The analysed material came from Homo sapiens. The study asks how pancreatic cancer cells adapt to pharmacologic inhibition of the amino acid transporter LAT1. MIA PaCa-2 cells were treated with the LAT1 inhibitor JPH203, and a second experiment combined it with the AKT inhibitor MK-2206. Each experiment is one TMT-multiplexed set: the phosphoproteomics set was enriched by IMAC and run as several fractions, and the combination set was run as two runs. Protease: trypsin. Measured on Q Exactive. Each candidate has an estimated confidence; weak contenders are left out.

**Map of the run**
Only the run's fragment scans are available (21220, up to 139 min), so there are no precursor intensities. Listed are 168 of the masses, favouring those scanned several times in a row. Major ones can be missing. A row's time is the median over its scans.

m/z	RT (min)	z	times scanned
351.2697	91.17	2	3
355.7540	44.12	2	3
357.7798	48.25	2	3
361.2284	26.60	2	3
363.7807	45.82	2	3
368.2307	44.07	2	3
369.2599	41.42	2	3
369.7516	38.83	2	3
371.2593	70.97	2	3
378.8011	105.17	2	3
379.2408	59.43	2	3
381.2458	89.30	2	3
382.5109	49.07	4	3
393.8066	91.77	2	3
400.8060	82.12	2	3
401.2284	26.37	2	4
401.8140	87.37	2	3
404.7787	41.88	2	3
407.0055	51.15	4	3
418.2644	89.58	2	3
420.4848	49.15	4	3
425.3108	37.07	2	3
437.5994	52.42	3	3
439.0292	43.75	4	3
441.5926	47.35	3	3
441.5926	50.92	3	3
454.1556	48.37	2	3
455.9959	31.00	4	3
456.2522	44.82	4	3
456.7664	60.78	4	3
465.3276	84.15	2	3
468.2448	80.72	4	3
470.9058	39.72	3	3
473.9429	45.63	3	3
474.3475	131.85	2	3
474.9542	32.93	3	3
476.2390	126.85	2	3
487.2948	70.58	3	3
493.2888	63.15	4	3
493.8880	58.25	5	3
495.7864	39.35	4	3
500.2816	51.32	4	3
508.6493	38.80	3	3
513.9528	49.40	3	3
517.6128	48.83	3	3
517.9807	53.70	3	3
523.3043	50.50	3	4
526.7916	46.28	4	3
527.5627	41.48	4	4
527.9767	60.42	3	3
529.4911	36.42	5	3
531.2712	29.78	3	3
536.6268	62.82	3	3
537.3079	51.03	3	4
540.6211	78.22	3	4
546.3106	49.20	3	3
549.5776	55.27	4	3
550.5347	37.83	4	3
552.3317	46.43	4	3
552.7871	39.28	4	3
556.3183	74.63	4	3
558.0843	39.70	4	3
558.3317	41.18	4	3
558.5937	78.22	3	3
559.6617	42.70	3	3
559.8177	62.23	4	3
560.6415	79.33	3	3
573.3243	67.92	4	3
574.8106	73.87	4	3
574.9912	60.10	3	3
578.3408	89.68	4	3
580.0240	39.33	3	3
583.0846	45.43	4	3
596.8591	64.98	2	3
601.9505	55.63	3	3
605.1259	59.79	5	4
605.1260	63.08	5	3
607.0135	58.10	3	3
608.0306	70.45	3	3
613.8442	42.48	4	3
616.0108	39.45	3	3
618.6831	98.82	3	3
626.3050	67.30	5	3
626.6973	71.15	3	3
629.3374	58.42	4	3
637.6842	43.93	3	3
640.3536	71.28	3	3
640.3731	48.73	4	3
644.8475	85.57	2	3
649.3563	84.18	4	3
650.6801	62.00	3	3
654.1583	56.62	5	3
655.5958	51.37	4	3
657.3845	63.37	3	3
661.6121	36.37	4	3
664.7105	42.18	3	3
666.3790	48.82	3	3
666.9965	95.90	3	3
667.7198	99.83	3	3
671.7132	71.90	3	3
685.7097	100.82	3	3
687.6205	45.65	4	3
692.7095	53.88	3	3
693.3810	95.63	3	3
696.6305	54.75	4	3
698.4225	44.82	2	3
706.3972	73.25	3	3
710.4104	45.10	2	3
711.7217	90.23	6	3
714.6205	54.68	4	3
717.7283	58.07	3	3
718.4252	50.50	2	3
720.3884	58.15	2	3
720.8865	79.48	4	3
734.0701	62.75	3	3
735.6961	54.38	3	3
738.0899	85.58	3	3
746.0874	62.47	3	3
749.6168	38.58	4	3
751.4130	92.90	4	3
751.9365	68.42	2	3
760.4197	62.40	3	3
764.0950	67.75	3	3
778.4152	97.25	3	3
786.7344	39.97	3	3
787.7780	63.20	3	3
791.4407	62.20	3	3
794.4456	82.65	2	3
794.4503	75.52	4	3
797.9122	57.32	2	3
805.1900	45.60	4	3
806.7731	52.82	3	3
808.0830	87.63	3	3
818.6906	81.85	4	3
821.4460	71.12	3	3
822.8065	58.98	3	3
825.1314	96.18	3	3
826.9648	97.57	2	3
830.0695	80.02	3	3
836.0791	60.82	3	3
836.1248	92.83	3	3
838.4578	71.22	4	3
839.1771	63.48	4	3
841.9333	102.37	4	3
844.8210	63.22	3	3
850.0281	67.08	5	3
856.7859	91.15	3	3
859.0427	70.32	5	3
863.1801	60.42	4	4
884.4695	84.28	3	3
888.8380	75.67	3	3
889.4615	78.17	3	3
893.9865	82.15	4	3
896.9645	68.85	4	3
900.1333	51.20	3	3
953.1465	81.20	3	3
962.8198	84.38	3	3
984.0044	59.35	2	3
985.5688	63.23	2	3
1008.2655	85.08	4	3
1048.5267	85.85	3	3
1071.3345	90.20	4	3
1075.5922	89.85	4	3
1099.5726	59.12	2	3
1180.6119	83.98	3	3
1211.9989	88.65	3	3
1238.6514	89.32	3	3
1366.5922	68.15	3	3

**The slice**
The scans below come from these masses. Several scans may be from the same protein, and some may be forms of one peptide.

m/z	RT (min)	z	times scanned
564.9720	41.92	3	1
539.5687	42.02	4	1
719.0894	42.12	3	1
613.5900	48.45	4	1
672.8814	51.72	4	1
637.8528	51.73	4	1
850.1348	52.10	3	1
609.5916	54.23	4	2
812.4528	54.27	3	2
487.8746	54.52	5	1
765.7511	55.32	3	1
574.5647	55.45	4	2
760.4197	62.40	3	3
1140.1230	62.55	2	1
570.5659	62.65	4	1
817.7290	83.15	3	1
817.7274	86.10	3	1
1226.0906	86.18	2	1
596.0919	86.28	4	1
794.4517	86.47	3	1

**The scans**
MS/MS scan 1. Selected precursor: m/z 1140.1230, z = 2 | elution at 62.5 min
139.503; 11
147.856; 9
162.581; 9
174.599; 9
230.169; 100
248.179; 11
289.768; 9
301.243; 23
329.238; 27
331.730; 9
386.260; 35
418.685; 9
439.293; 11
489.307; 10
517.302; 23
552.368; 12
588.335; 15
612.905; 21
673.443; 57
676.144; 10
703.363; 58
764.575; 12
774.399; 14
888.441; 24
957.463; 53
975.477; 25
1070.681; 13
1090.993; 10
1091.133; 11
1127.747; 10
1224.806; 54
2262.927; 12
Assignments:
m/z 673.443: y4
m/z 1127.747: y6
m/z 1224.806: y7
m/z 612.905: y7^2
m/z 329.238: b1
m/z 386.260: b2
m/z 517.302: b3
m/z 588.335: b4
m/z 703.363: b5
m/z 774.399: b6
m/z 888.441: b7
m/z 957.463: b8-98
m/z 301.243: a1
m/z 489.307: a3
m/z 1091.133: prec-98^2
m/z 552.368: int(PPK(tmt))
m/z 230.169: intact tag
Match: (tmt)-VGMADANS(ph)PPK(tmt)PLSK(tmt)
How sure: very high
Protein: DNA (cytosine-5)-methyltransferase 1 (DNMT1, P26358)

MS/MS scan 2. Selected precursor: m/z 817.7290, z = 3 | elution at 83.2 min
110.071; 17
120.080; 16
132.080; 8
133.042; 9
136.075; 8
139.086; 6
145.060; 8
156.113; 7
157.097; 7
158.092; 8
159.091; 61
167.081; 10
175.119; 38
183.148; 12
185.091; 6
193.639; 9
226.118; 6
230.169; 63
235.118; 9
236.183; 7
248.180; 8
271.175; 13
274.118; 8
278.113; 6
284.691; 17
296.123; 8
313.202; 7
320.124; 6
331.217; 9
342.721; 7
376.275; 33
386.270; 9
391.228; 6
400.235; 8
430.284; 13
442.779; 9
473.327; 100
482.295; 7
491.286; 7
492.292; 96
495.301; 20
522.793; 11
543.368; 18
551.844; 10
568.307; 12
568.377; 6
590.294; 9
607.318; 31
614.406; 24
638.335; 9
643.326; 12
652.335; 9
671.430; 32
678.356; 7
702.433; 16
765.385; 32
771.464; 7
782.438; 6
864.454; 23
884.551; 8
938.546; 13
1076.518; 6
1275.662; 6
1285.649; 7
Assignments:
m/z 175.119: y1
m/z 492.292: y4
m/z 607.318: y5
m/z 678.356: y6
m/z 765.385: y7
m/z 864.454: y8
m/z 386.270: b1
m/z 193.639: b1^2
m/z 158.092: y1-17
m/z 271.175: y2-17
m/z 590.294: y5-17
m/z 568.377: b3-98
m/z 284.691: b3-98^2
m/z 313.202: b4-98^2
m/z 400.235: b6-98^2
m/z 652.335: b11-98^2
m/z 320.124: int(DGF)
m/z 120.080: imm. F
m/z 133.042: imm. C(cam)
m/z 159.091: imm. W
m/z 230.169: intact tag
Match: (tmt)-RLS(ph)GSSLC(cam)SGSWVSADGFLR
How sure: high
Protein: Pre-mRNA-processing factor 40 homolog A (PRPF40A, O75400)

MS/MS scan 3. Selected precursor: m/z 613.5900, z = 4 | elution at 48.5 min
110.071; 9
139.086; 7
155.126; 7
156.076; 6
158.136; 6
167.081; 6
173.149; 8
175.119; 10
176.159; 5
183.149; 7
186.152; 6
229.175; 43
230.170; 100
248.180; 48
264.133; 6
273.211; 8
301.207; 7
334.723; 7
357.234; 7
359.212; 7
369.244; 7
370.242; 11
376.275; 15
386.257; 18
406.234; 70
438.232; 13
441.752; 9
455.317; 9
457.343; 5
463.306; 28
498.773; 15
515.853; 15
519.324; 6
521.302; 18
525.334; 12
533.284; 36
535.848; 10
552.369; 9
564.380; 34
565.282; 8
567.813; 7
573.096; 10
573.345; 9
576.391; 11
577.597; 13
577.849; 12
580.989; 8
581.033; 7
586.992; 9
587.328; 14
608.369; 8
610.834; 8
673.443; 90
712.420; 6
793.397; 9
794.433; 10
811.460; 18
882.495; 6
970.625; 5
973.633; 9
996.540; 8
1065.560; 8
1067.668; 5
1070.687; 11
Assignments:
m/z 376.275: y1
m/z 463.306: y2
m/z 576.391: y3
m/z 673.443: y4
m/z 515.853: y5^2
m/z 564.380: y6^2
m/z 438.232: b6^2
m/z 525.334: b3-17
m/z 811.460: b6-64
m/z 882.495: b7-64
m/z 996.540: b8-64
m/z 565.282: b9-98^2
m/z 457.343: a2
m/z 552.369: int(PPK(tmt))
m/z 230.170: intact tag
Match: (tmt)-RVGM(ox)ADANS(ph)PPK(tmt)PLSK(tmt)
How sure: very high
Protein: DNA (cytosine-5)-methyltransferase 1 (DNMT1, P26358)

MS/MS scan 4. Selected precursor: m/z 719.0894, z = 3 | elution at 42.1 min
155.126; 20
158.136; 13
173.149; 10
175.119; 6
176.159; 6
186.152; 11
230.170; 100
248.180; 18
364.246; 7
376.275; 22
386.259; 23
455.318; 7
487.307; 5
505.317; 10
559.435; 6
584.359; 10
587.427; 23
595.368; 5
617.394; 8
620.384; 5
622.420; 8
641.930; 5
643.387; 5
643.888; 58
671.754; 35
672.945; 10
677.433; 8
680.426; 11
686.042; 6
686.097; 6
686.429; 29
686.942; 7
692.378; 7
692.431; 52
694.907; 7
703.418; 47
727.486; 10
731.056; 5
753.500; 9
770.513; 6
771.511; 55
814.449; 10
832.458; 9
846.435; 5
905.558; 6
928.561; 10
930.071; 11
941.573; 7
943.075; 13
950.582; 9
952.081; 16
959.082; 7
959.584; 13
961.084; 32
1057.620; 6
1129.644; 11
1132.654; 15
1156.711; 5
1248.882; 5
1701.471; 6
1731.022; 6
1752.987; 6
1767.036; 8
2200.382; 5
Assignments:
m/z 376.275: y1
m/z 505.317: y2
m/z 703.418: y4
m/z 832.458: y5
m/z 595.368: y6^2
m/z 643.888: y7^2
m/z 587.427: b1
m/z 487.307: y2-18
m/z 814.449: y5-18
m/z 771.511: b3-98
m/z 386.259: b3-98^2
m/z 559.435: a1
m/z 686.429: prec-98^3
m/z 584.359: int(PK(tmt)E)
m/z 230.170: intact tag
Match: (tmt)-K(tmt)TT(ph)PK(tmt)EPTEK(tmt)
How sure: high
Protein: DNA (cytosine-5)-methyltransferase 1 (DNMT1, P26358)

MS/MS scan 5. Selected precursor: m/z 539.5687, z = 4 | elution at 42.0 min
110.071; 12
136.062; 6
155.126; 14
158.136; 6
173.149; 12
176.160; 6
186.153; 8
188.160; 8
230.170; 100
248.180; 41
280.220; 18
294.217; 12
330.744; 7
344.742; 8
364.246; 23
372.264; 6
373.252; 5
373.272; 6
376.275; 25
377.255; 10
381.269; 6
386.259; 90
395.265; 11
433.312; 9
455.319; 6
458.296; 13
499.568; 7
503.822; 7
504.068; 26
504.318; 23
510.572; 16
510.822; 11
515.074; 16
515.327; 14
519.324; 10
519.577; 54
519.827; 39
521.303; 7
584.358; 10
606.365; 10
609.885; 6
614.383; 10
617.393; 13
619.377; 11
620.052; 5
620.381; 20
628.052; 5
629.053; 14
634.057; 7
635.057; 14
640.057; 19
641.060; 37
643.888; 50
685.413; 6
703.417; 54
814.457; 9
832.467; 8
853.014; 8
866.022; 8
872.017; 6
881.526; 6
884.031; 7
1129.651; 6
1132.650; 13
The same neutral mass as scan 4, in a different charge state and at about the same time. Recurring here: that scan's y1, y4, y5 and y7^2.
Assignments:
m/z 376.275: y1
m/z 606.365: y3
m/z 703.417: y4
m/z 832.467: y5
m/z 643.888: y7^2
m/z 294.217: b1^2
m/z 344.742: b2^2
m/z 685.413: y4-18
m/z 814.457: y5-18
m/z 386.259: b3-98^2
m/z 515.074: prec-98^4
m/z 584.358: int(PK(tmt)E)
m/z 230.170: intact tag
m/z 515.327: prec-98^4 M+1
Match: (tmt)-K(tmt)TT(ph)PK(tmt)EPTEK(tmt)
How sure: high
Also possible: (tmt)-K(tmt)T(ph)TPK(tmt)EPTEK(tmt) (very low)
Positional isomers that this scan does not fully resolve.
Protein: DNA (cytosine-5)-methyltransferase 1 (DNMT1, P26358)

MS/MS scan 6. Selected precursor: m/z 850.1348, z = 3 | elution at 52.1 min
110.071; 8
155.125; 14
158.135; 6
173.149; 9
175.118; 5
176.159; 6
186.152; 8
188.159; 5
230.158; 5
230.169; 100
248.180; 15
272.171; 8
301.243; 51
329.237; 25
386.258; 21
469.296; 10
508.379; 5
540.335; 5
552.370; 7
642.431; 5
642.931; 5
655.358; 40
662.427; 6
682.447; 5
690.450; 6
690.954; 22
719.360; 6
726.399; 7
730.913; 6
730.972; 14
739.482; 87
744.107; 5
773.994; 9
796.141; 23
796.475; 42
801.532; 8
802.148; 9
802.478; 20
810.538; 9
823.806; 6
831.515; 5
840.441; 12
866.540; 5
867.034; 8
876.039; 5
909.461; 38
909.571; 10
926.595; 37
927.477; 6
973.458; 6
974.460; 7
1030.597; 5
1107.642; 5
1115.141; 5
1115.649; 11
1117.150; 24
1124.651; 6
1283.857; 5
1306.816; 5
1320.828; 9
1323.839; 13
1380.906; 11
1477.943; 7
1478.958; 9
Assignments:
m/z 175.118: y1
m/z 272.171: y2
m/z 926.595: y6
m/z 1283.857: y7
m/z 642.431: y7^2
m/z 1380.906: y8
m/z 690.954: y8^2
m/z 1477.943: y9
m/z 739.482: y9^2
m/z 329.237: b1
m/z 386.258: b2
m/z 719.360: b5
m/z 909.571: y6-17
m/z 682.447: y8-17^2
m/z 730.972: y9-17^2
m/z 773.994: y10-98^2
m/z 866.540: y12-98^2
m/z 469.296: b3-64
m/z 540.335: b4-64
m/z 655.358: b5-64
m/z 726.399: b6-64
m/z 840.441: b7-64
m/z 973.458: b8-98
m/z 301.243: a1
m/z 552.370: int(PPK(tmt))
m/z 230.169: intact tag
m/z 642.931: y7^2 M+1
m/z 974.460: b8-98 M+1
m/z 1478.958: y9 M+1
Match: (tmt)-VGM(ox)ADANS(ph)PPK(tmt)PLSK(tmt)PR
How sure: very high
Protein: DNA (cytosine-5)-methyltransferase 1 (DNMT1, P26358)

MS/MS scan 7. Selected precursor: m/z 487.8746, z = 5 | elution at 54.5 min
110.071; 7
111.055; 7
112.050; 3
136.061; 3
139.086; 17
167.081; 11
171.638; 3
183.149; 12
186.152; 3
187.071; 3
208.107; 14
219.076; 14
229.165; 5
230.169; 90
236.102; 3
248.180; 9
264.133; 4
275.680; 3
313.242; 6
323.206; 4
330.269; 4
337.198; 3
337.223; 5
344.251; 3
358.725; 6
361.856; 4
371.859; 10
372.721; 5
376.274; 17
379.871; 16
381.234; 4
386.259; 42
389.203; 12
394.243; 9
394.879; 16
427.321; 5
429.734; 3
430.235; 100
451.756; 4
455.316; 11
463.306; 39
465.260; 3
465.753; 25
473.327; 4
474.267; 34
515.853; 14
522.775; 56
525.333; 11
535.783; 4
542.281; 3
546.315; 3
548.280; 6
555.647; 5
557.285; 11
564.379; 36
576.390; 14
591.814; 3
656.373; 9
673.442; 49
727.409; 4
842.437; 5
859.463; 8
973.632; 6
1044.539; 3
Relative to scan 3, the neutral mass is about 15.99 Da lighter. Shared peaks include that scan's y1, y2, y3, y4, y5^2 and y6^2. Shifted by that mass, divided by the ion's charge: scan 3's b6^2 to 430.235.
Assignments:
m/z 376.274: y1
m/z 463.306: y2
m/z 576.390: y3
m/z 673.442: y4
m/z 337.223: y4^2
m/z 515.853: y5^2
m/z 564.379: y6^2
m/z 372.721: b5^2
m/z 859.463: b6
m/z 430.235: b6^2
m/z 465.753: b7^2
m/z 1044.539: b8
m/z 522.775: b8^2
m/z 525.333: b3-17
m/z 656.373: b4-17
m/z 727.409: b5-17
m/z 842.437: b6-17
m/z 557.285: b9-98^2
m/z 187.071: int(AD)
m/z 427.321: int(PK(tmt)-28)
m/z 455.316: int(PK(tmt))
m/z 230.169: intact tag
Match: (tmt)-RVGMADANS(ph)PPK(tmt)PLSK(tmt)
How sure: very high
Protein: DNA (cytosine-5)-methyltransferase 1 (DNMT1, P26358)

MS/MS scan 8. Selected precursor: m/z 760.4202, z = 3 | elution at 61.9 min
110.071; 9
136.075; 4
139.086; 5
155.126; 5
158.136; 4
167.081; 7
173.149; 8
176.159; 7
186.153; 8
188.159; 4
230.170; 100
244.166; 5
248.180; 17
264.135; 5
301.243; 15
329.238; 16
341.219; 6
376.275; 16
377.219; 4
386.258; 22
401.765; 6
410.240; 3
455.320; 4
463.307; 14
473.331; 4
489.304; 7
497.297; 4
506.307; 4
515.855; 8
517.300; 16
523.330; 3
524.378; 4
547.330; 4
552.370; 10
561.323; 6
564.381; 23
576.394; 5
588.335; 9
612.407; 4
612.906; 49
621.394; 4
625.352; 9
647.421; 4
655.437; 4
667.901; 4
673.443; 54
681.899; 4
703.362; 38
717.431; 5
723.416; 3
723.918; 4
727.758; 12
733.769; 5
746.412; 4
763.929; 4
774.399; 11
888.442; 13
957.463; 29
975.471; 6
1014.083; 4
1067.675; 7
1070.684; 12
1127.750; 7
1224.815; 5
Same neutral mass as scan 1, in a different charge state. Shared peaks include scan 1's b4, b5, b6, b7, y4, y6, y7 and y7^2.
Assignments:
m/z 376.275: y1
m/z 463.307: y2
m/z 576.394: y3
m/z 673.443: y4
m/z 515.855: y5^2
m/z 1127.750: y6
m/z 564.381: y6^2
m/z 1224.815: y7
m/z 612.906: y7^2
m/z 329.238: b1
m/z 386.258: b2
m/z 517.300: b3
m/z 588.335: b4
m/z 703.362: b5
m/z 774.399: b6
m/z 888.442: b7
m/z 655.437: y4-18
m/z 647.421: y8-98^2
m/z 957.463: b8-98
m/z 301.243: a1
m/z 489.304: a3
m/z 727.758: prec-98^3
m/z 455.320: int(PK(tmt))
m/z 552.370: int(PPK(tmt))
m/z 230.170: intact tag
Match: (tmt)-VGMADANS(ph)PPK(tmt)PLSK(tmt)
How sure: very high
Protein: DNA (cytosine-5)-methyltransferase 1 (DNMT1, P26358)

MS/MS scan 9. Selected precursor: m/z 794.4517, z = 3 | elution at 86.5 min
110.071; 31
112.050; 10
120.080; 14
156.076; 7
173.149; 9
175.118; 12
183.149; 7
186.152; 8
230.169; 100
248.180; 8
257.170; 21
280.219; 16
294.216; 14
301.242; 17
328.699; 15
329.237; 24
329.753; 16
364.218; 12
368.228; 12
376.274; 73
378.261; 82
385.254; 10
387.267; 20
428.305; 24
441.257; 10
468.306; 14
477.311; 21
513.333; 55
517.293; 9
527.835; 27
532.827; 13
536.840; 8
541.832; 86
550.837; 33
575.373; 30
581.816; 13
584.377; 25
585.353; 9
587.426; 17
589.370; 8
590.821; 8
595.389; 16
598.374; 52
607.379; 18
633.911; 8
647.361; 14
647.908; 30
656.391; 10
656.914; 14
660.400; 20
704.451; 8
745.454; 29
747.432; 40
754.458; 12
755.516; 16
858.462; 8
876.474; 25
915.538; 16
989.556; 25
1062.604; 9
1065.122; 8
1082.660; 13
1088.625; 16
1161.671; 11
Assignments:
m/z 376.274: y1
m/z 513.333: y2
m/z 257.170: y2^2
m/z 660.400: y3
m/z 747.432: y4
m/z 876.474: y5
m/z 989.556: y6
m/z 1088.625: y7
m/z 587.426: b1
m/z 294.216: b1^2
m/z 590.821: b6^2
m/z 647.361: b7^2
m/z 858.462: y5-18
m/z 755.516: b3-98
m/z 378.261: b3-98^2
m/z 477.311: b5-98^2
m/z 517.293: b5-18^2
m/z 1082.660: b6-98
m/z 541.832: b6-98^2
m/z 581.816: b6-18^2
m/z 598.374: b7-98^2
m/z 647.908: b8-98^2
m/z 704.451: b9-98^2
m/z 110.071: imm. H
m/z 120.080: imm. F
m/z 230.169: intact tag
Match: (tmt)-K(tmt)VS(ph)PTEIVLESFHK(tmt)
How sure: high
Also possible: (tmt)-K(tmt)VSPT(ph)EIVLESFHK(tmt) (very low)
Positional isomers that this scan does not fully resolve.
Protein: Protein NPAT (NPAT, Q14207)

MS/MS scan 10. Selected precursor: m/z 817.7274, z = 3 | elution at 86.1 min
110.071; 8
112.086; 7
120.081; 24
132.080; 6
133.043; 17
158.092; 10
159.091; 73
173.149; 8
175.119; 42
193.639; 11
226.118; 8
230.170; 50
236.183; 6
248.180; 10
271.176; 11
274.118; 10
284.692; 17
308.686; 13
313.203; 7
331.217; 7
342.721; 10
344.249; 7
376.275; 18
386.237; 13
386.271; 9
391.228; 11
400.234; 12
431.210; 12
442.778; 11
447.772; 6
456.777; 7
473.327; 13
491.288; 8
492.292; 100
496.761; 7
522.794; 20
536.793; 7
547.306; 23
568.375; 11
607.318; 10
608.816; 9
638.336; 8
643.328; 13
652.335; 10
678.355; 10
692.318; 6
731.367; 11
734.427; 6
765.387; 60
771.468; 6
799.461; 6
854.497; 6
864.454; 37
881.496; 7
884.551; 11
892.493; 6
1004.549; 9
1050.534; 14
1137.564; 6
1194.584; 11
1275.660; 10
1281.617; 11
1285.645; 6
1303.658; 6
The same precursor as scan 2, but 3 min later. Shared peaks include that scan's b1, b1^2, y1, y4, y5, y6, y7 and y8.
Assignments:
m/z 175.119: y1
m/z 492.292: y4
m/z 607.318: y5
m/z 678.355: y6
m/z 765.387: y7
m/z 864.454: y8
m/z 1050.534: y9
m/z 1137.564: y10
m/z 1194.584: y11
m/z 1281.617: y12
m/z 386.271: b1
m/z 193.639: b1^2
m/z 158.092: y1-17
m/z 271.176: y2-17
m/z 568.375: b3-98
m/z 284.692: b3-98^2
m/z 313.203: b4-98^2
m/z 799.461: b6-98
m/z 400.234: b6-98^2
m/z 456.777: b7-98^2
m/z 496.761: b7-18^2
m/z 536.793: b8-98^2
m/z 608.816: b10-98^2
m/z 1303.658: b11-98
m/z 652.335: b11-98^2
m/z 692.318: b11-18^2
m/z 274.118: int(SW)
m/z 112.086: imm. R-17
m/z 120.081: imm. F
m/z 133.043: imm. C(cam)
m/z 159.091: imm. W
m/z 230.170: intact tag
Match: (tmt)-RLS(ph)GSSLC(cam)SGSWVSADGFLR
How sure: high
Protein: Pre-mRNA-processing factor 40 homolog A (PRPF40A, O75400)

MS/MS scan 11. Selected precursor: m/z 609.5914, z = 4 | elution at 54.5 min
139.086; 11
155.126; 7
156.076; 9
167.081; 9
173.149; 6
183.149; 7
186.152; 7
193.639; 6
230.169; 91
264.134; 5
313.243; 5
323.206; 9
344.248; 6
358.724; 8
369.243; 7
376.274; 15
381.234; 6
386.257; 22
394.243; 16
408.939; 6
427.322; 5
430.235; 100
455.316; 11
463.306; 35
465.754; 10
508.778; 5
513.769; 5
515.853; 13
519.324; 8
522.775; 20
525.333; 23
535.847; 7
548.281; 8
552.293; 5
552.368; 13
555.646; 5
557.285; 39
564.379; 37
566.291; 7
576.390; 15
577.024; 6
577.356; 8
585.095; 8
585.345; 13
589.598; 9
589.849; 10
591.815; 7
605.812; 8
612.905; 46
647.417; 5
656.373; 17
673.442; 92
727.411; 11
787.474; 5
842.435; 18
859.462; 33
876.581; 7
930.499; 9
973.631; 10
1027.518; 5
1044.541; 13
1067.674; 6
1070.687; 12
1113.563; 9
Same neutral mass as scan 7, at another charge and at about the same time. The peaks in common include scan 7's b8, b8^2, y1, y2, y3, y4, y5^2 and y6^2.
Assignments:
m/z 376.274: y1
m/z 463.306: y2
m/z 576.390: y3
m/z 673.442: y4
m/z 515.853: y5^2
m/z 564.379: y6^2
m/z 612.905: y7^2
m/z 408.939: y7^3
m/z 193.639: b1^2
m/z 859.462: b6
m/z 430.235: b6^2
m/z 930.499: b7
m/z 465.754: b7^2
m/z 1044.541: b8
m/z 522.775: b8^2
m/z 647.417: y8-98^2
m/z 525.333: b3-17
m/z 656.373: b4-17
m/z 727.411: b5-17
m/z 842.435: b6-17
m/z 1027.518: b8-17
m/z 513.769: b8-18^2
m/z 1113.563: b9-98
m/z 557.285: b9-98^2
m/z 605.812: b10-98^2
m/z 585.095: prec-98^4
m/z 427.322: int(PK(tmt)-28)
m/z 455.316: int(PK(tmt))
m/z 552.368: int(PPK(tmt))
m/z 230.169: intact tag
m/z 585.345: prec-98^4 M+1
Match: (tmt)-RVGMADANS(ph)PPK(tmt)PLSK(tmt)
How sure: very high
Protein: DNA (cytosine-5)-methyltransferase 1 (DNMT1, P26358)

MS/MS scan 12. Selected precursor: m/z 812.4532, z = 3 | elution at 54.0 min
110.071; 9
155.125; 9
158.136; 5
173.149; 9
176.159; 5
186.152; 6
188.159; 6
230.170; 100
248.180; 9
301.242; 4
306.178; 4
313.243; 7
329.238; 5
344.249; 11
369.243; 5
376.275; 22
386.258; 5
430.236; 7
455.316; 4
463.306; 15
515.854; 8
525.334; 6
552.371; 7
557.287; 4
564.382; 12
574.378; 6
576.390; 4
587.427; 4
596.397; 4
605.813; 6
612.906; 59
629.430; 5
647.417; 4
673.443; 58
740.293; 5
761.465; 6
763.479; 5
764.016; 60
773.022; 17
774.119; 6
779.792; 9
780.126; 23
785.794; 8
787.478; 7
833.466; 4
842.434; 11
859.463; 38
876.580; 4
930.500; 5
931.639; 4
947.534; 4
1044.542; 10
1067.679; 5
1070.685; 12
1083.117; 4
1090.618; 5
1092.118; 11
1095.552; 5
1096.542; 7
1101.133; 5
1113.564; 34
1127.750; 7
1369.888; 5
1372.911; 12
The same neutral mass as scan 7, at another charge. Recurring here: that scan's b6^2, b8, y1, y2, y3, y4, y5^2 and y6^2.
Assignments:
m/z 376.275: y1
m/z 463.306: y2
m/z 576.390: y3
m/z 673.443: y4
m/z 515.854: y5^2
m/z 1127.750: y6
m/z 564.382: y6^2
m/z 612.906: y7^2
m/z 859.463: b6
m/z 430.236: b6^2
m/z 930.500: b7
m/z 1044.542: b8
m/z 647.417: y8-98^2
m/z 525.334: b3-17
m/z 842.434: b6-17
m/z 1113.564: b9-98
m/z 557.287: b9-98^2
m/z 605.813: b10-98^2
m/z 779.792: prec-98^3
m/z 455.316: int(PK(tmt))
m/z 552.371: int(PPK(tmt))
m/z 230.170: intact tag
m/z 780.126: prec-98^3 M+1
Match: (tmt)-RVGMADANS(ph)PPK(tmt)PLSK(tmt)
How sure: very high
Protein: DNA (cytosine-5)-methyltransferase 1 (DNMT1, P26358)

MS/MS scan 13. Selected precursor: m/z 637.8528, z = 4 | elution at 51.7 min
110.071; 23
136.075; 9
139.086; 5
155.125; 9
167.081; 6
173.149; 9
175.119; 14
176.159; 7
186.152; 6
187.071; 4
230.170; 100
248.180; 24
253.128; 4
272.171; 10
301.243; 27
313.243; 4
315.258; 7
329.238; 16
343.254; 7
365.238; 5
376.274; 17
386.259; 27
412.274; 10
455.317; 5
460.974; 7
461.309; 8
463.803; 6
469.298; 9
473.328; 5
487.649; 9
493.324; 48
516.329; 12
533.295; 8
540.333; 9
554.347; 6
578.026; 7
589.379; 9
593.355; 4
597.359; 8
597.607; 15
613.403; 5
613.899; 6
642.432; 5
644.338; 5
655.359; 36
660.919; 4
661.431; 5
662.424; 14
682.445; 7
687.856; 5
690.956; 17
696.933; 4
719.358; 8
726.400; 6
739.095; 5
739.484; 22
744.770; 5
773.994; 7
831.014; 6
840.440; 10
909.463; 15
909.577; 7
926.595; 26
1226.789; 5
The same neutral mass as scan 6, in a different charge state and at about the same time. Shared peaks include scan 6's b2, b5, y1, y2, y6, y7^2, y8^2 and y9^2.
Assignments:
m/z 175.119: y1
m/z 272.171: y2
m/z 926.595: y6
m/z 463.803: y6^2
m/z 642.432: y7^2
m/z 690.956: y8^2
m/z 460.974: y8^3
m/z 739.484: y9^2
m/z 493.324: y9^3
m/z 329.238: b1
m/z 386.259: b2
m/z 533.295: b3
m/z 719.358: b5
m/z 909.577: y6-17
m/z 682.445: y8-17^2
m/z 773.994: y10-98^2
m/z 831.014: y11-98^2
m/z 469.298: b3-64
m/z 540.333: b4-64
m/z 655.359: b5-64
m/z 726.400: b6-64
m/z 840.440: b7-64
m/z 301.243: a1
m/z 230.170: intact tag
m/z 461.309: y8^3 M+1
Match: (tmt)-VGM(ox)ADANS(ph)PPK(tmt)PLSK(tmt)PR
How sure: very high
Protein: DNA (cytosine-5)-methyltransferase 1 (DNMT1, P26358)

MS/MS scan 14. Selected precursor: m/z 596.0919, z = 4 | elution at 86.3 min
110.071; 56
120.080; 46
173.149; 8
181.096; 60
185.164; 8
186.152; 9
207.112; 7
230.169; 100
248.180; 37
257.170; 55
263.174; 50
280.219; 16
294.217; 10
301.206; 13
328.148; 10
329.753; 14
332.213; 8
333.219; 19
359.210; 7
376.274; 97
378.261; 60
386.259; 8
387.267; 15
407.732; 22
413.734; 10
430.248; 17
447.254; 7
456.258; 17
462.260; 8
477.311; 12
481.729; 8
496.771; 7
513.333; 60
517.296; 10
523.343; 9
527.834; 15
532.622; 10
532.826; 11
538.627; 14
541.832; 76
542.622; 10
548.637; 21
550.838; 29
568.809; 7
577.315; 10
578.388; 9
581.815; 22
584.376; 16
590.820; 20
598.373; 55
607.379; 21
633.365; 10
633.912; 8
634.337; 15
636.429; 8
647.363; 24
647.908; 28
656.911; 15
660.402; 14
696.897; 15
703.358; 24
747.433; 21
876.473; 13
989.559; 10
The same neutral mass as scan 9, in a different charge state and at about the same time. The peaks in common include scan 9's b7^2, y1, y2, y2^2, y3, y4, y5 and y6.
Assignments:
m/z 376.274: y1
m/z 513.333: y2
m/z 257.170: y2^2
m/z 660.402: y3
m/z 747.433: y4
m/z 876.473: y5
m/z 989.559: y6
m/z 294.217: b1^2
m/z 590.820: b6^2
m/z 647.363: b7^2
m/z 696.897: b8^2
m/z 378.261: b3-98^2
m/z 477.311: b5-98^2
m/z 517.296: b5-18^2
m/z 541.832: b6-98^2
m/z 581.815: b6-18^2
m/z 598.373: b7-98^2
m/z 647.908: b8-98^2
m/z 328.148: int(PTE)
m/z 110.071: imm. H
m/z 120.080: imm. F
m/z 230.169: intact tag
Match: (tmt)-K(tmt)VS(ph)PTEIVLESFHK(tmt)
How sure: high
Also possible: (tmt)-K(tmt)VSPT(ph)EIVLESFHK(tmt) (very low)
Positional isomers that this scan does not fully resolve.
Protein: Protein NPAT (NPAT, Q14207)

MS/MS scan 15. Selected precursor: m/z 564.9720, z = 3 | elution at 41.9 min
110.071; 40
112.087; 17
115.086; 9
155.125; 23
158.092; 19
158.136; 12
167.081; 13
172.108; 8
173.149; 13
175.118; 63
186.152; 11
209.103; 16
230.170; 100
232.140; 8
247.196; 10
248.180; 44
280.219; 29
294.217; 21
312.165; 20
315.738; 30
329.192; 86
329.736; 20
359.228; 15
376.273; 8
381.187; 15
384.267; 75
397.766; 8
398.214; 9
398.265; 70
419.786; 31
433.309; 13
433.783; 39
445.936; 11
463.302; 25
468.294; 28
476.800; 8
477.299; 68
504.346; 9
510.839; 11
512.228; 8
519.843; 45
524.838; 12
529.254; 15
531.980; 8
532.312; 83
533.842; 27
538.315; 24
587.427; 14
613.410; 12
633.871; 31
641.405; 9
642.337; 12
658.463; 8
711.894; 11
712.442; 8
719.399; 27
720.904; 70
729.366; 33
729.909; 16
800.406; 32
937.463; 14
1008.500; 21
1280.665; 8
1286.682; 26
Assignments:
m/z 175.118: y1
m/z 232.140: y2
m/z 329.192: y3
m/z 587.427: b1
m/z 294.217: b1^2
m/z 658.463: b2
m/z 329.736: b2^2
m/z 398.265: b3^2
m/z 433.783: b4^2
m/z 477.299: b5^2
m/z 533.842: b6^2
m/z 158.092: y1-17
m/z 312.165: y3-17
m/z 398.214: y4-98
m/z 529.254: y5-98
m/z 642.337: y6-98
m/z 729.366: y7-98
m/z 800.406: y8-98
m/z 937.463: y9-98
m/z 1008.500: y10-98
m/z 468.294: b5-18^2
m/z 524.838: b6-18^2
m/z 633.871: b8-98^2
m/z 532.312: prec-98^3
m/z 209.103: int(AH)
m/z 110.071: imm. H
m/z 112.087: imm. R-17
m/z 230.170: intact tag
Match: (tmt)-K(tmt)AHASLMS(ph)PGR
How sure: very high
Protein: Protein NPAT (NPAT, Q14207)

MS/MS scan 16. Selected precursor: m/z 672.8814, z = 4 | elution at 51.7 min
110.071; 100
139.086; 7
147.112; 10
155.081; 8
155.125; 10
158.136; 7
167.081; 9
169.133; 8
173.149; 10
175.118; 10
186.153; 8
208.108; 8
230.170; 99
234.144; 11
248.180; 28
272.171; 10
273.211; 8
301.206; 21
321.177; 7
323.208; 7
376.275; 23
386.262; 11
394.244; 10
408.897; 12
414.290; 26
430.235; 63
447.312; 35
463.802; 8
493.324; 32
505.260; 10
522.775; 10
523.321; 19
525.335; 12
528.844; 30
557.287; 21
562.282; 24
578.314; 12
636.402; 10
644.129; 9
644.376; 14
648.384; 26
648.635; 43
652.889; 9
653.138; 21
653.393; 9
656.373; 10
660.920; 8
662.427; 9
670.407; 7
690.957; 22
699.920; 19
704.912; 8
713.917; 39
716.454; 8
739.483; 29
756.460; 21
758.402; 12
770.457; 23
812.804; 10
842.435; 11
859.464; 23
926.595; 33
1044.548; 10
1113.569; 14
Against scan 12, this peptide measures about 253.16 Da heavier. Recurring here: that scan's b6, b6^2 and b8. Moved by the same mass, divided by the ion's charge: scan 12's y2 to 716.454 (y4 here), y4 to 926.595 (y6 here), y6^2 to 690.957 (y8^2 here), y7^2 to 739.483 (y9^2 here).
Assignments:
m/z 175.118: y1
m/z 272.171: y2
m/z 716.454: y4
m/z 926.595: y6
m/z 463.802: y6^2
m/z 690.957: y8^2
m/z 739.483: y9^2
m/z 493.324: y9^3
m/z 859.464: b6
m/z 430.235: b6^2
m/z 1044.548: b8
m/z 522.775: b8^2
m/z 525.335: b3-17
m/z 656.373: b4-17
m/z 842.435: b6-17
m/z 1113.569: b9-98
m/z 557.287: b9-98^2
m/z 648.384: prec-98^4
m/z 230.170: intact tag
m/z 648.635: prec-98^4 M+1
Match: (tmt)-RVGMADANS(ph)PPK(tmt)PLSK(tmt)PR
How sure: high
Protein: DNA (cytosine-5)-methyltransferase 1 (DNMT1, P26358)

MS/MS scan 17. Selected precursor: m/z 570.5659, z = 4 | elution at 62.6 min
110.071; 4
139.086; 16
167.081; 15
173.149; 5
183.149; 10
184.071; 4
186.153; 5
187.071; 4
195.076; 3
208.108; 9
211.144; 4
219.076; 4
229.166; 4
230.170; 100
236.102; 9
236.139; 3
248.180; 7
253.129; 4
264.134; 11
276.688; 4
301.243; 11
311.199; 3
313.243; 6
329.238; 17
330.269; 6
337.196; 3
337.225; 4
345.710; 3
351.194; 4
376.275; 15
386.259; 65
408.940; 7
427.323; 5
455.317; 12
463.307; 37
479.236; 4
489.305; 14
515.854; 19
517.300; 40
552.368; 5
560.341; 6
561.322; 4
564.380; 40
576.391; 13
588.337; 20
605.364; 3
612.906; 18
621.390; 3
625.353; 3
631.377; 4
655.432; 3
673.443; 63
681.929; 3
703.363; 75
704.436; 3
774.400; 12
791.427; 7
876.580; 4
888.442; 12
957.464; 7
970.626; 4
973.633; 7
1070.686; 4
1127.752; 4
The same neutral mass as scan 1, in a different charge state and at about the same time. The peaks in common include that scan's b3, b4, b5, b6, b7, y4, y6 and y7^2.
Assignments:
m/z 376.275: y1
m/z 463.307: y2
m/z 576.391: y3
m/z 673.443: y4
m/z 337.225: y4^2
m/z 515.854: y5^2
m/z 1127.752: y6
m/z 564.380: y6^2
m/z 612.906: y7^2
m/z 408.940: y7^3
m/z 329.238: b1
m/z 386.259: b2
m/z 517.300: b3
m/z 588.337: b4
m/z 703.363: b5
m/z 774.400: b6
m/z 888.442: b7
m/z 655.432: y4-18
m/z 704.436: y9-98^2
m/z 957.464: b8-98
m/z 301.243: a1
m/z 489.305: a3
m/z 560.341: a4
m/z 183.149: int(PL-28)
m/z 187.071: int(AD)
m/z 211.144: int(PL)
m/z 427.323: int(PK(tmt)-28)
m/z 455.317: int(PK(tmt))
m/z 552.368: int(PPK(tmt))
m/z 230.170: intact tag
Match: (tmt)-VGMADANS(ph)PPK(tmt)PLSK(tmt)
How sure: very high
Protein: DNA (cytosine-5)-methyltransferase 1 (DNMT1, P26358)

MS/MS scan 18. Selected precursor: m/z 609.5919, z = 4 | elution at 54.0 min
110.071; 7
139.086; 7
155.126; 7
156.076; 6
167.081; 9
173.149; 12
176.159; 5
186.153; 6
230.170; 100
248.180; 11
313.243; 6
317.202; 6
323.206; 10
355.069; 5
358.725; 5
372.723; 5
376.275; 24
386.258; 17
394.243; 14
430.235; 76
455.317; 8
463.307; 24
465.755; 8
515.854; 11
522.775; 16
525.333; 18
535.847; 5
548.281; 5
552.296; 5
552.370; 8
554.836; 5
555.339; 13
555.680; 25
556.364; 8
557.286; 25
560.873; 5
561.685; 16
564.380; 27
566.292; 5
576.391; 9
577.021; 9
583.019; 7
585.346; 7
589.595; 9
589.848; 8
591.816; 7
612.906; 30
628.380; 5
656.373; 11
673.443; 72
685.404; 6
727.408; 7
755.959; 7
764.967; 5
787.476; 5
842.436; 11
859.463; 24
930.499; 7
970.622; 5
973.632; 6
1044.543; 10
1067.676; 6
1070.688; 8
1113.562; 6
The same neutral mass as scan 12, in a different charge state and at about the same time. Recurring here: that scan's b8, y1, y2, y3, y4, y5^2, y6^2 and y7^2.
Assignments:
m/z 376.275: y1
m/z 463.307: y2
m/z 576.391: y3
m/z 673.443: y4
m/z 515.854: y5^2
m/z 564.380: y6^2
m/z 612.906: y7^2
m/z 372.723: b5^2
m/z 859.463: b6
m/z 430.235: b6^2
m/z 930.499: b7
m/z 465.755: b7^2
m/z 1044.543: b8
m/z 522.775: b8^2
m/z 525.333: b3-17
m/z 656.373: b4-17
m/z 727.408: b5-17
m/z 842.436: b6-17
m/z 1113.562: b9-98
m/z 557.286: b9-98^2
m/z 455.317: int(PK(tmt))
m/z 552.370: int(PPK(tmt))
m/z 230.170: intact tag
Match: (tmt)-RVGMADANS(ph)PPK(tmt)PLSK(tmt)
How sure: very high
Protein: DNA (cytosine-5)-methyltransferase 1 (DNMT1, P26358)

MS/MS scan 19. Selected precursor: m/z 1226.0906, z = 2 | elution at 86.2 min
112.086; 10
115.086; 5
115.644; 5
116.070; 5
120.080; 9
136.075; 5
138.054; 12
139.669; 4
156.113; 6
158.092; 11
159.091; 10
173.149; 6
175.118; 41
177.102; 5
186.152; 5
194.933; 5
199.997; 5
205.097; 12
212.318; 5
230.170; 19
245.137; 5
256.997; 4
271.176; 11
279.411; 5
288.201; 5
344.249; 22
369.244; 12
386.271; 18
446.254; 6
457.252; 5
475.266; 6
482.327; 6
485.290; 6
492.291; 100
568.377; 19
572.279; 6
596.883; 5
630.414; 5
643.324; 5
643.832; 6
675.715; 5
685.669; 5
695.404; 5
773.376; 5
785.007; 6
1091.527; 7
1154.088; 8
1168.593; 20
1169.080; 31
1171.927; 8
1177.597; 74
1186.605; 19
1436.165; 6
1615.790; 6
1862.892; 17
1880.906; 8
Assignments:
m/z 175.118: y1
m/z 288.201: y2
m/z 492.291: y4
m/z 386.271: b1
m/z 158.092: y1-17
m/z 271.176: y2-17
m/z 475.266: y4-17
m/z 482.327: b2-17
m/z 568.377: b3-98
m/z 112.086: imm. R-17
m/z 120.080: imm. F
m/z 159.091: imm. W
m/z 230.170: intact tag
Match: (tmt)-RLS(ph)GSSLC(cam)SGSWVSADGFLR
How sure: low
Also possible: (tmt)-RLSGSS(ph)LC(cam)SGSWVSADGFLR (very low); (tmt)-RLSGS(ph)SLC(cam)SGSWVSADGFLR (very low); (tmt)-RLSGSSLC(cam)S(ph)GSWVSADGFLR (very low)
Positional isomers that this scan does not fully resolve.
Protein: Pre-mRNA-processing factor 40 homolog A (PRPF40A, O75400), if the peptide is right

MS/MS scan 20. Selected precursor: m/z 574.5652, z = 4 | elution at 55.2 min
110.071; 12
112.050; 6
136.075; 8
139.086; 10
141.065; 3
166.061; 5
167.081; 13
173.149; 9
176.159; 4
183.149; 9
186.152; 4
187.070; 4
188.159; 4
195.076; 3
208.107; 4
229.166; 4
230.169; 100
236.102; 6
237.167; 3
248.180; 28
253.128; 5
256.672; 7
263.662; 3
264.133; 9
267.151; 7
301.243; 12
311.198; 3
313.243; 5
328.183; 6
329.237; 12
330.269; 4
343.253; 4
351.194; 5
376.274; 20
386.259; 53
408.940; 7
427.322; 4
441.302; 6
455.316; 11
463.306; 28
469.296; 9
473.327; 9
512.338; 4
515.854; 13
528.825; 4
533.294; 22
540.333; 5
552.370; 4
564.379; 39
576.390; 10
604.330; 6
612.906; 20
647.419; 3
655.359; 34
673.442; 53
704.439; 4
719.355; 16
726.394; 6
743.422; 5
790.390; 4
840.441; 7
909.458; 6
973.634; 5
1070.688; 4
Compared with scan 8, the neutral mass is about 15.99 Da heavier. Recurring here: that scan's b2, y1, y2, y3, y4, y5^2, y6^2 and y7^2. Moved by the same mass: that scan's b3 to 533.294, b4 to 604.330, b5 to 719.355, b6 to 790.390.
Assignments:
m/z 376.274: y1
m/z 463.306: y2
m/z 576.390: y3
m/z 673.442: y4
m/z 515.854: y5^2
m/z 564.379: y6^2
m/z 612.906: y7^2
m/z 408.940: y7^3
m/z 329.237: b1
m/z 386.259: b2
m/z 533.294: b3
m/z 604.330: b4
m/z 719.355: b5
m/z 790.390: b6
m/z 647.419: y8-98^2
m/z 704.439: y9-98^2
m/z 469.296: b3-64
m/z 540.333: b4-64
m/z 655.359: b5-64
m/z 726.394: b6-64
m/z 840.441: b7-64
m/z 301.243: a1
m/z 187.070: int(AD)
m/z 427.322: int(PK(tmt)-28)
m/z 455.316: int(PK(tmt))
m/z 552.370: int(PPK(tmt))
m/z 230.169: intact tag
Match: (tmt)-VGM(ox)ADANS(ph)PPK(tmt)PLSK(tmt)
How sure: very high
Protein: DNA (cytosine-5)-methyltransferase 1 (DNMT1, P26358)

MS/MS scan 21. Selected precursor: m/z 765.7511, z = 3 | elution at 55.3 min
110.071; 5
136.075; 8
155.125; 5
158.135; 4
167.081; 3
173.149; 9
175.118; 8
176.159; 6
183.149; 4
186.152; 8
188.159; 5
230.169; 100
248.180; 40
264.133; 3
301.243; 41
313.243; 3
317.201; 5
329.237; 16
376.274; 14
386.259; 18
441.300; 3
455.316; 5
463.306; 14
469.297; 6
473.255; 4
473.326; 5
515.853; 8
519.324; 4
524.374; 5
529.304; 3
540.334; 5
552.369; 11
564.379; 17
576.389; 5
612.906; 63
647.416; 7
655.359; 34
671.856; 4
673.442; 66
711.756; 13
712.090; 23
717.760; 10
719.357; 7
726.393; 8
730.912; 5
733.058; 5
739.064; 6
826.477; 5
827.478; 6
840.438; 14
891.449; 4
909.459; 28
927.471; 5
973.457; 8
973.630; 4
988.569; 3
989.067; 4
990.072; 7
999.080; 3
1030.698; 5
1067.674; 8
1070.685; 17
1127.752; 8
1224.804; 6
Same neutral mass as scan 20, in a different charge state and at about the same time. The peaks in common include scan 20's b5, y1, y2, y3, y4, y5^2, y6^2 and y7^2.
Assignments:
m/z 376.274: y1
m/z 463.306: y2
m/z 576.389: y3
m/z 673.442: y4
m/z 1030.698: y5
m/z 515.853: y5^2
m/z 1127.752: y6
m/z 564.379: y6^2
m/z 1224.804: y7
m/z 612.906: y7^2
m/z 329.237: b1
m/z 386.259: b2
m/z 719.357: b5
m/z 647.416: y8-98^2
m/z 469.297: b3-64
m/z 540.334: b4-64
m/z 655.359: b5-64
m/z 726.393: b6-64
m/z 840.438: b7-64
m/z 973.457: b8-98
m/z 301.243: a1
m/z 552.369: int(PPK(tmt))
m/z 230.169: intact tag
Match: (tmt)-VGM(ox)ADANS(ph)PPK(tmt)PLSK(tmt)
How sure: very high
Protein: DNA (cytosine-5)-methyltransferase 1 (DNMT1, P26358)

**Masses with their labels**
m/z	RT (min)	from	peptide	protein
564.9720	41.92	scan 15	(tmt)-K(tmt)AHASLMS(ph)PGR	NPAT
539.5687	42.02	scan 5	(tmt)-K(tmt)TT(ph)PK(tmt)EPTEK(tmt) (site uncertain)	DNMT1
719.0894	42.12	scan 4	(tmt)-K(tmt)TT(ph)PK(tmt)EPTEK(tmt)	DNMT1
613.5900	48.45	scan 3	(tmt)-RVGM(ox)ADANS(ph)PPK(tmt)PLSK(tmt)	DNMT1
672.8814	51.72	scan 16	(tmt)-RVGMADANS(ph)PPK(tmt)PLSK(tmt)PR	DNMT1
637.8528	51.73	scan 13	(tmt)-VGM(ox)ADANS(ph)PPK(tmt)PLSK(tmt)PR	DNMT1
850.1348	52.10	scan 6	(tmt)-VGM(ox)ADANS(ph)PPK(tmt)PLSK(tmt)PR	DNMT1
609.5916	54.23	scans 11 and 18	(tmt)-RVGMADANS(ph)PPK(tmt)PLSK(tmt)	DNMT1
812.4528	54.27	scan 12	(tmt)-RVGMADANS(ph)PPK(tmt)PLSK(tmt)	DNMT1
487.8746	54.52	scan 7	(tmt)-RVGMADANS(ph)PPK(tmt)PLSK(tmt)	DNMT1
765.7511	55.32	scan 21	(tmt)-VGM(ox)ADANS(ph)PPK(tmt)PLSK(tmt)	DNMT1
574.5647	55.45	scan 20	(tmt)-VGM(ox)ADANS(ph)PPK(tmt)PLSK(tmt)	DNMT1
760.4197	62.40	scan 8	(tmt)-VGMADANS(ph)PPK(tmt)PLSK(tmt)	DNMT1
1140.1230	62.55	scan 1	(tmt)-VGMADANS(ph)PPK(tmt)PLSK(tmt)	DNMT1
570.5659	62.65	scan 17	(tmt)-VGMADANS(ph)PPK(tmt)PLSK(tmt)	DNMT1
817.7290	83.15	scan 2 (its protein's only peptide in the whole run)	(tmt)-RLS(ph)GSSLC(cam)SGSWVSADGFLR	PRPF40A (rests on one peptide)
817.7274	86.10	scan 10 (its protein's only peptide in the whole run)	(tmt)-RLS(ph)GSSLC(cam)SGSWVSADGFLR	PRPF40A (rests on one peptide)
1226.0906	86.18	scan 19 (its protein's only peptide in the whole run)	(tmt)-RLS(ph)GSSLC(cam)SGSWVSADGFLR (only a guess)	PRPF40A, if the peptide is right (rests on one peptide)
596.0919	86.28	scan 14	(tmt)-K(tmt)VS(ph)PTEIVLESFHK(tmt) (site uncertain)	NPAT
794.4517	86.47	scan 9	(tmt)-K(tmt)VS(ph)PTEIVLESFHK(tmt) (site uncertain)	NPAT

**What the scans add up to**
- Scans 1, 3, 4, 5, 6, 7, 8, 11, 12, 13, 16, 17, 18, 20 and 21: 5 peptides of DNA (cytosine-5)-methyltransferase 1 (DNMT1, P26358). These scans cover residues 119-136 and 326-335 of its 1616 residues.
- Scans 9, 14 and 15: 2 peptides of Protein NPAT (NPAT, Q14207). These scans cover residues 200-210 and 1149-1162 of its 1427 residues.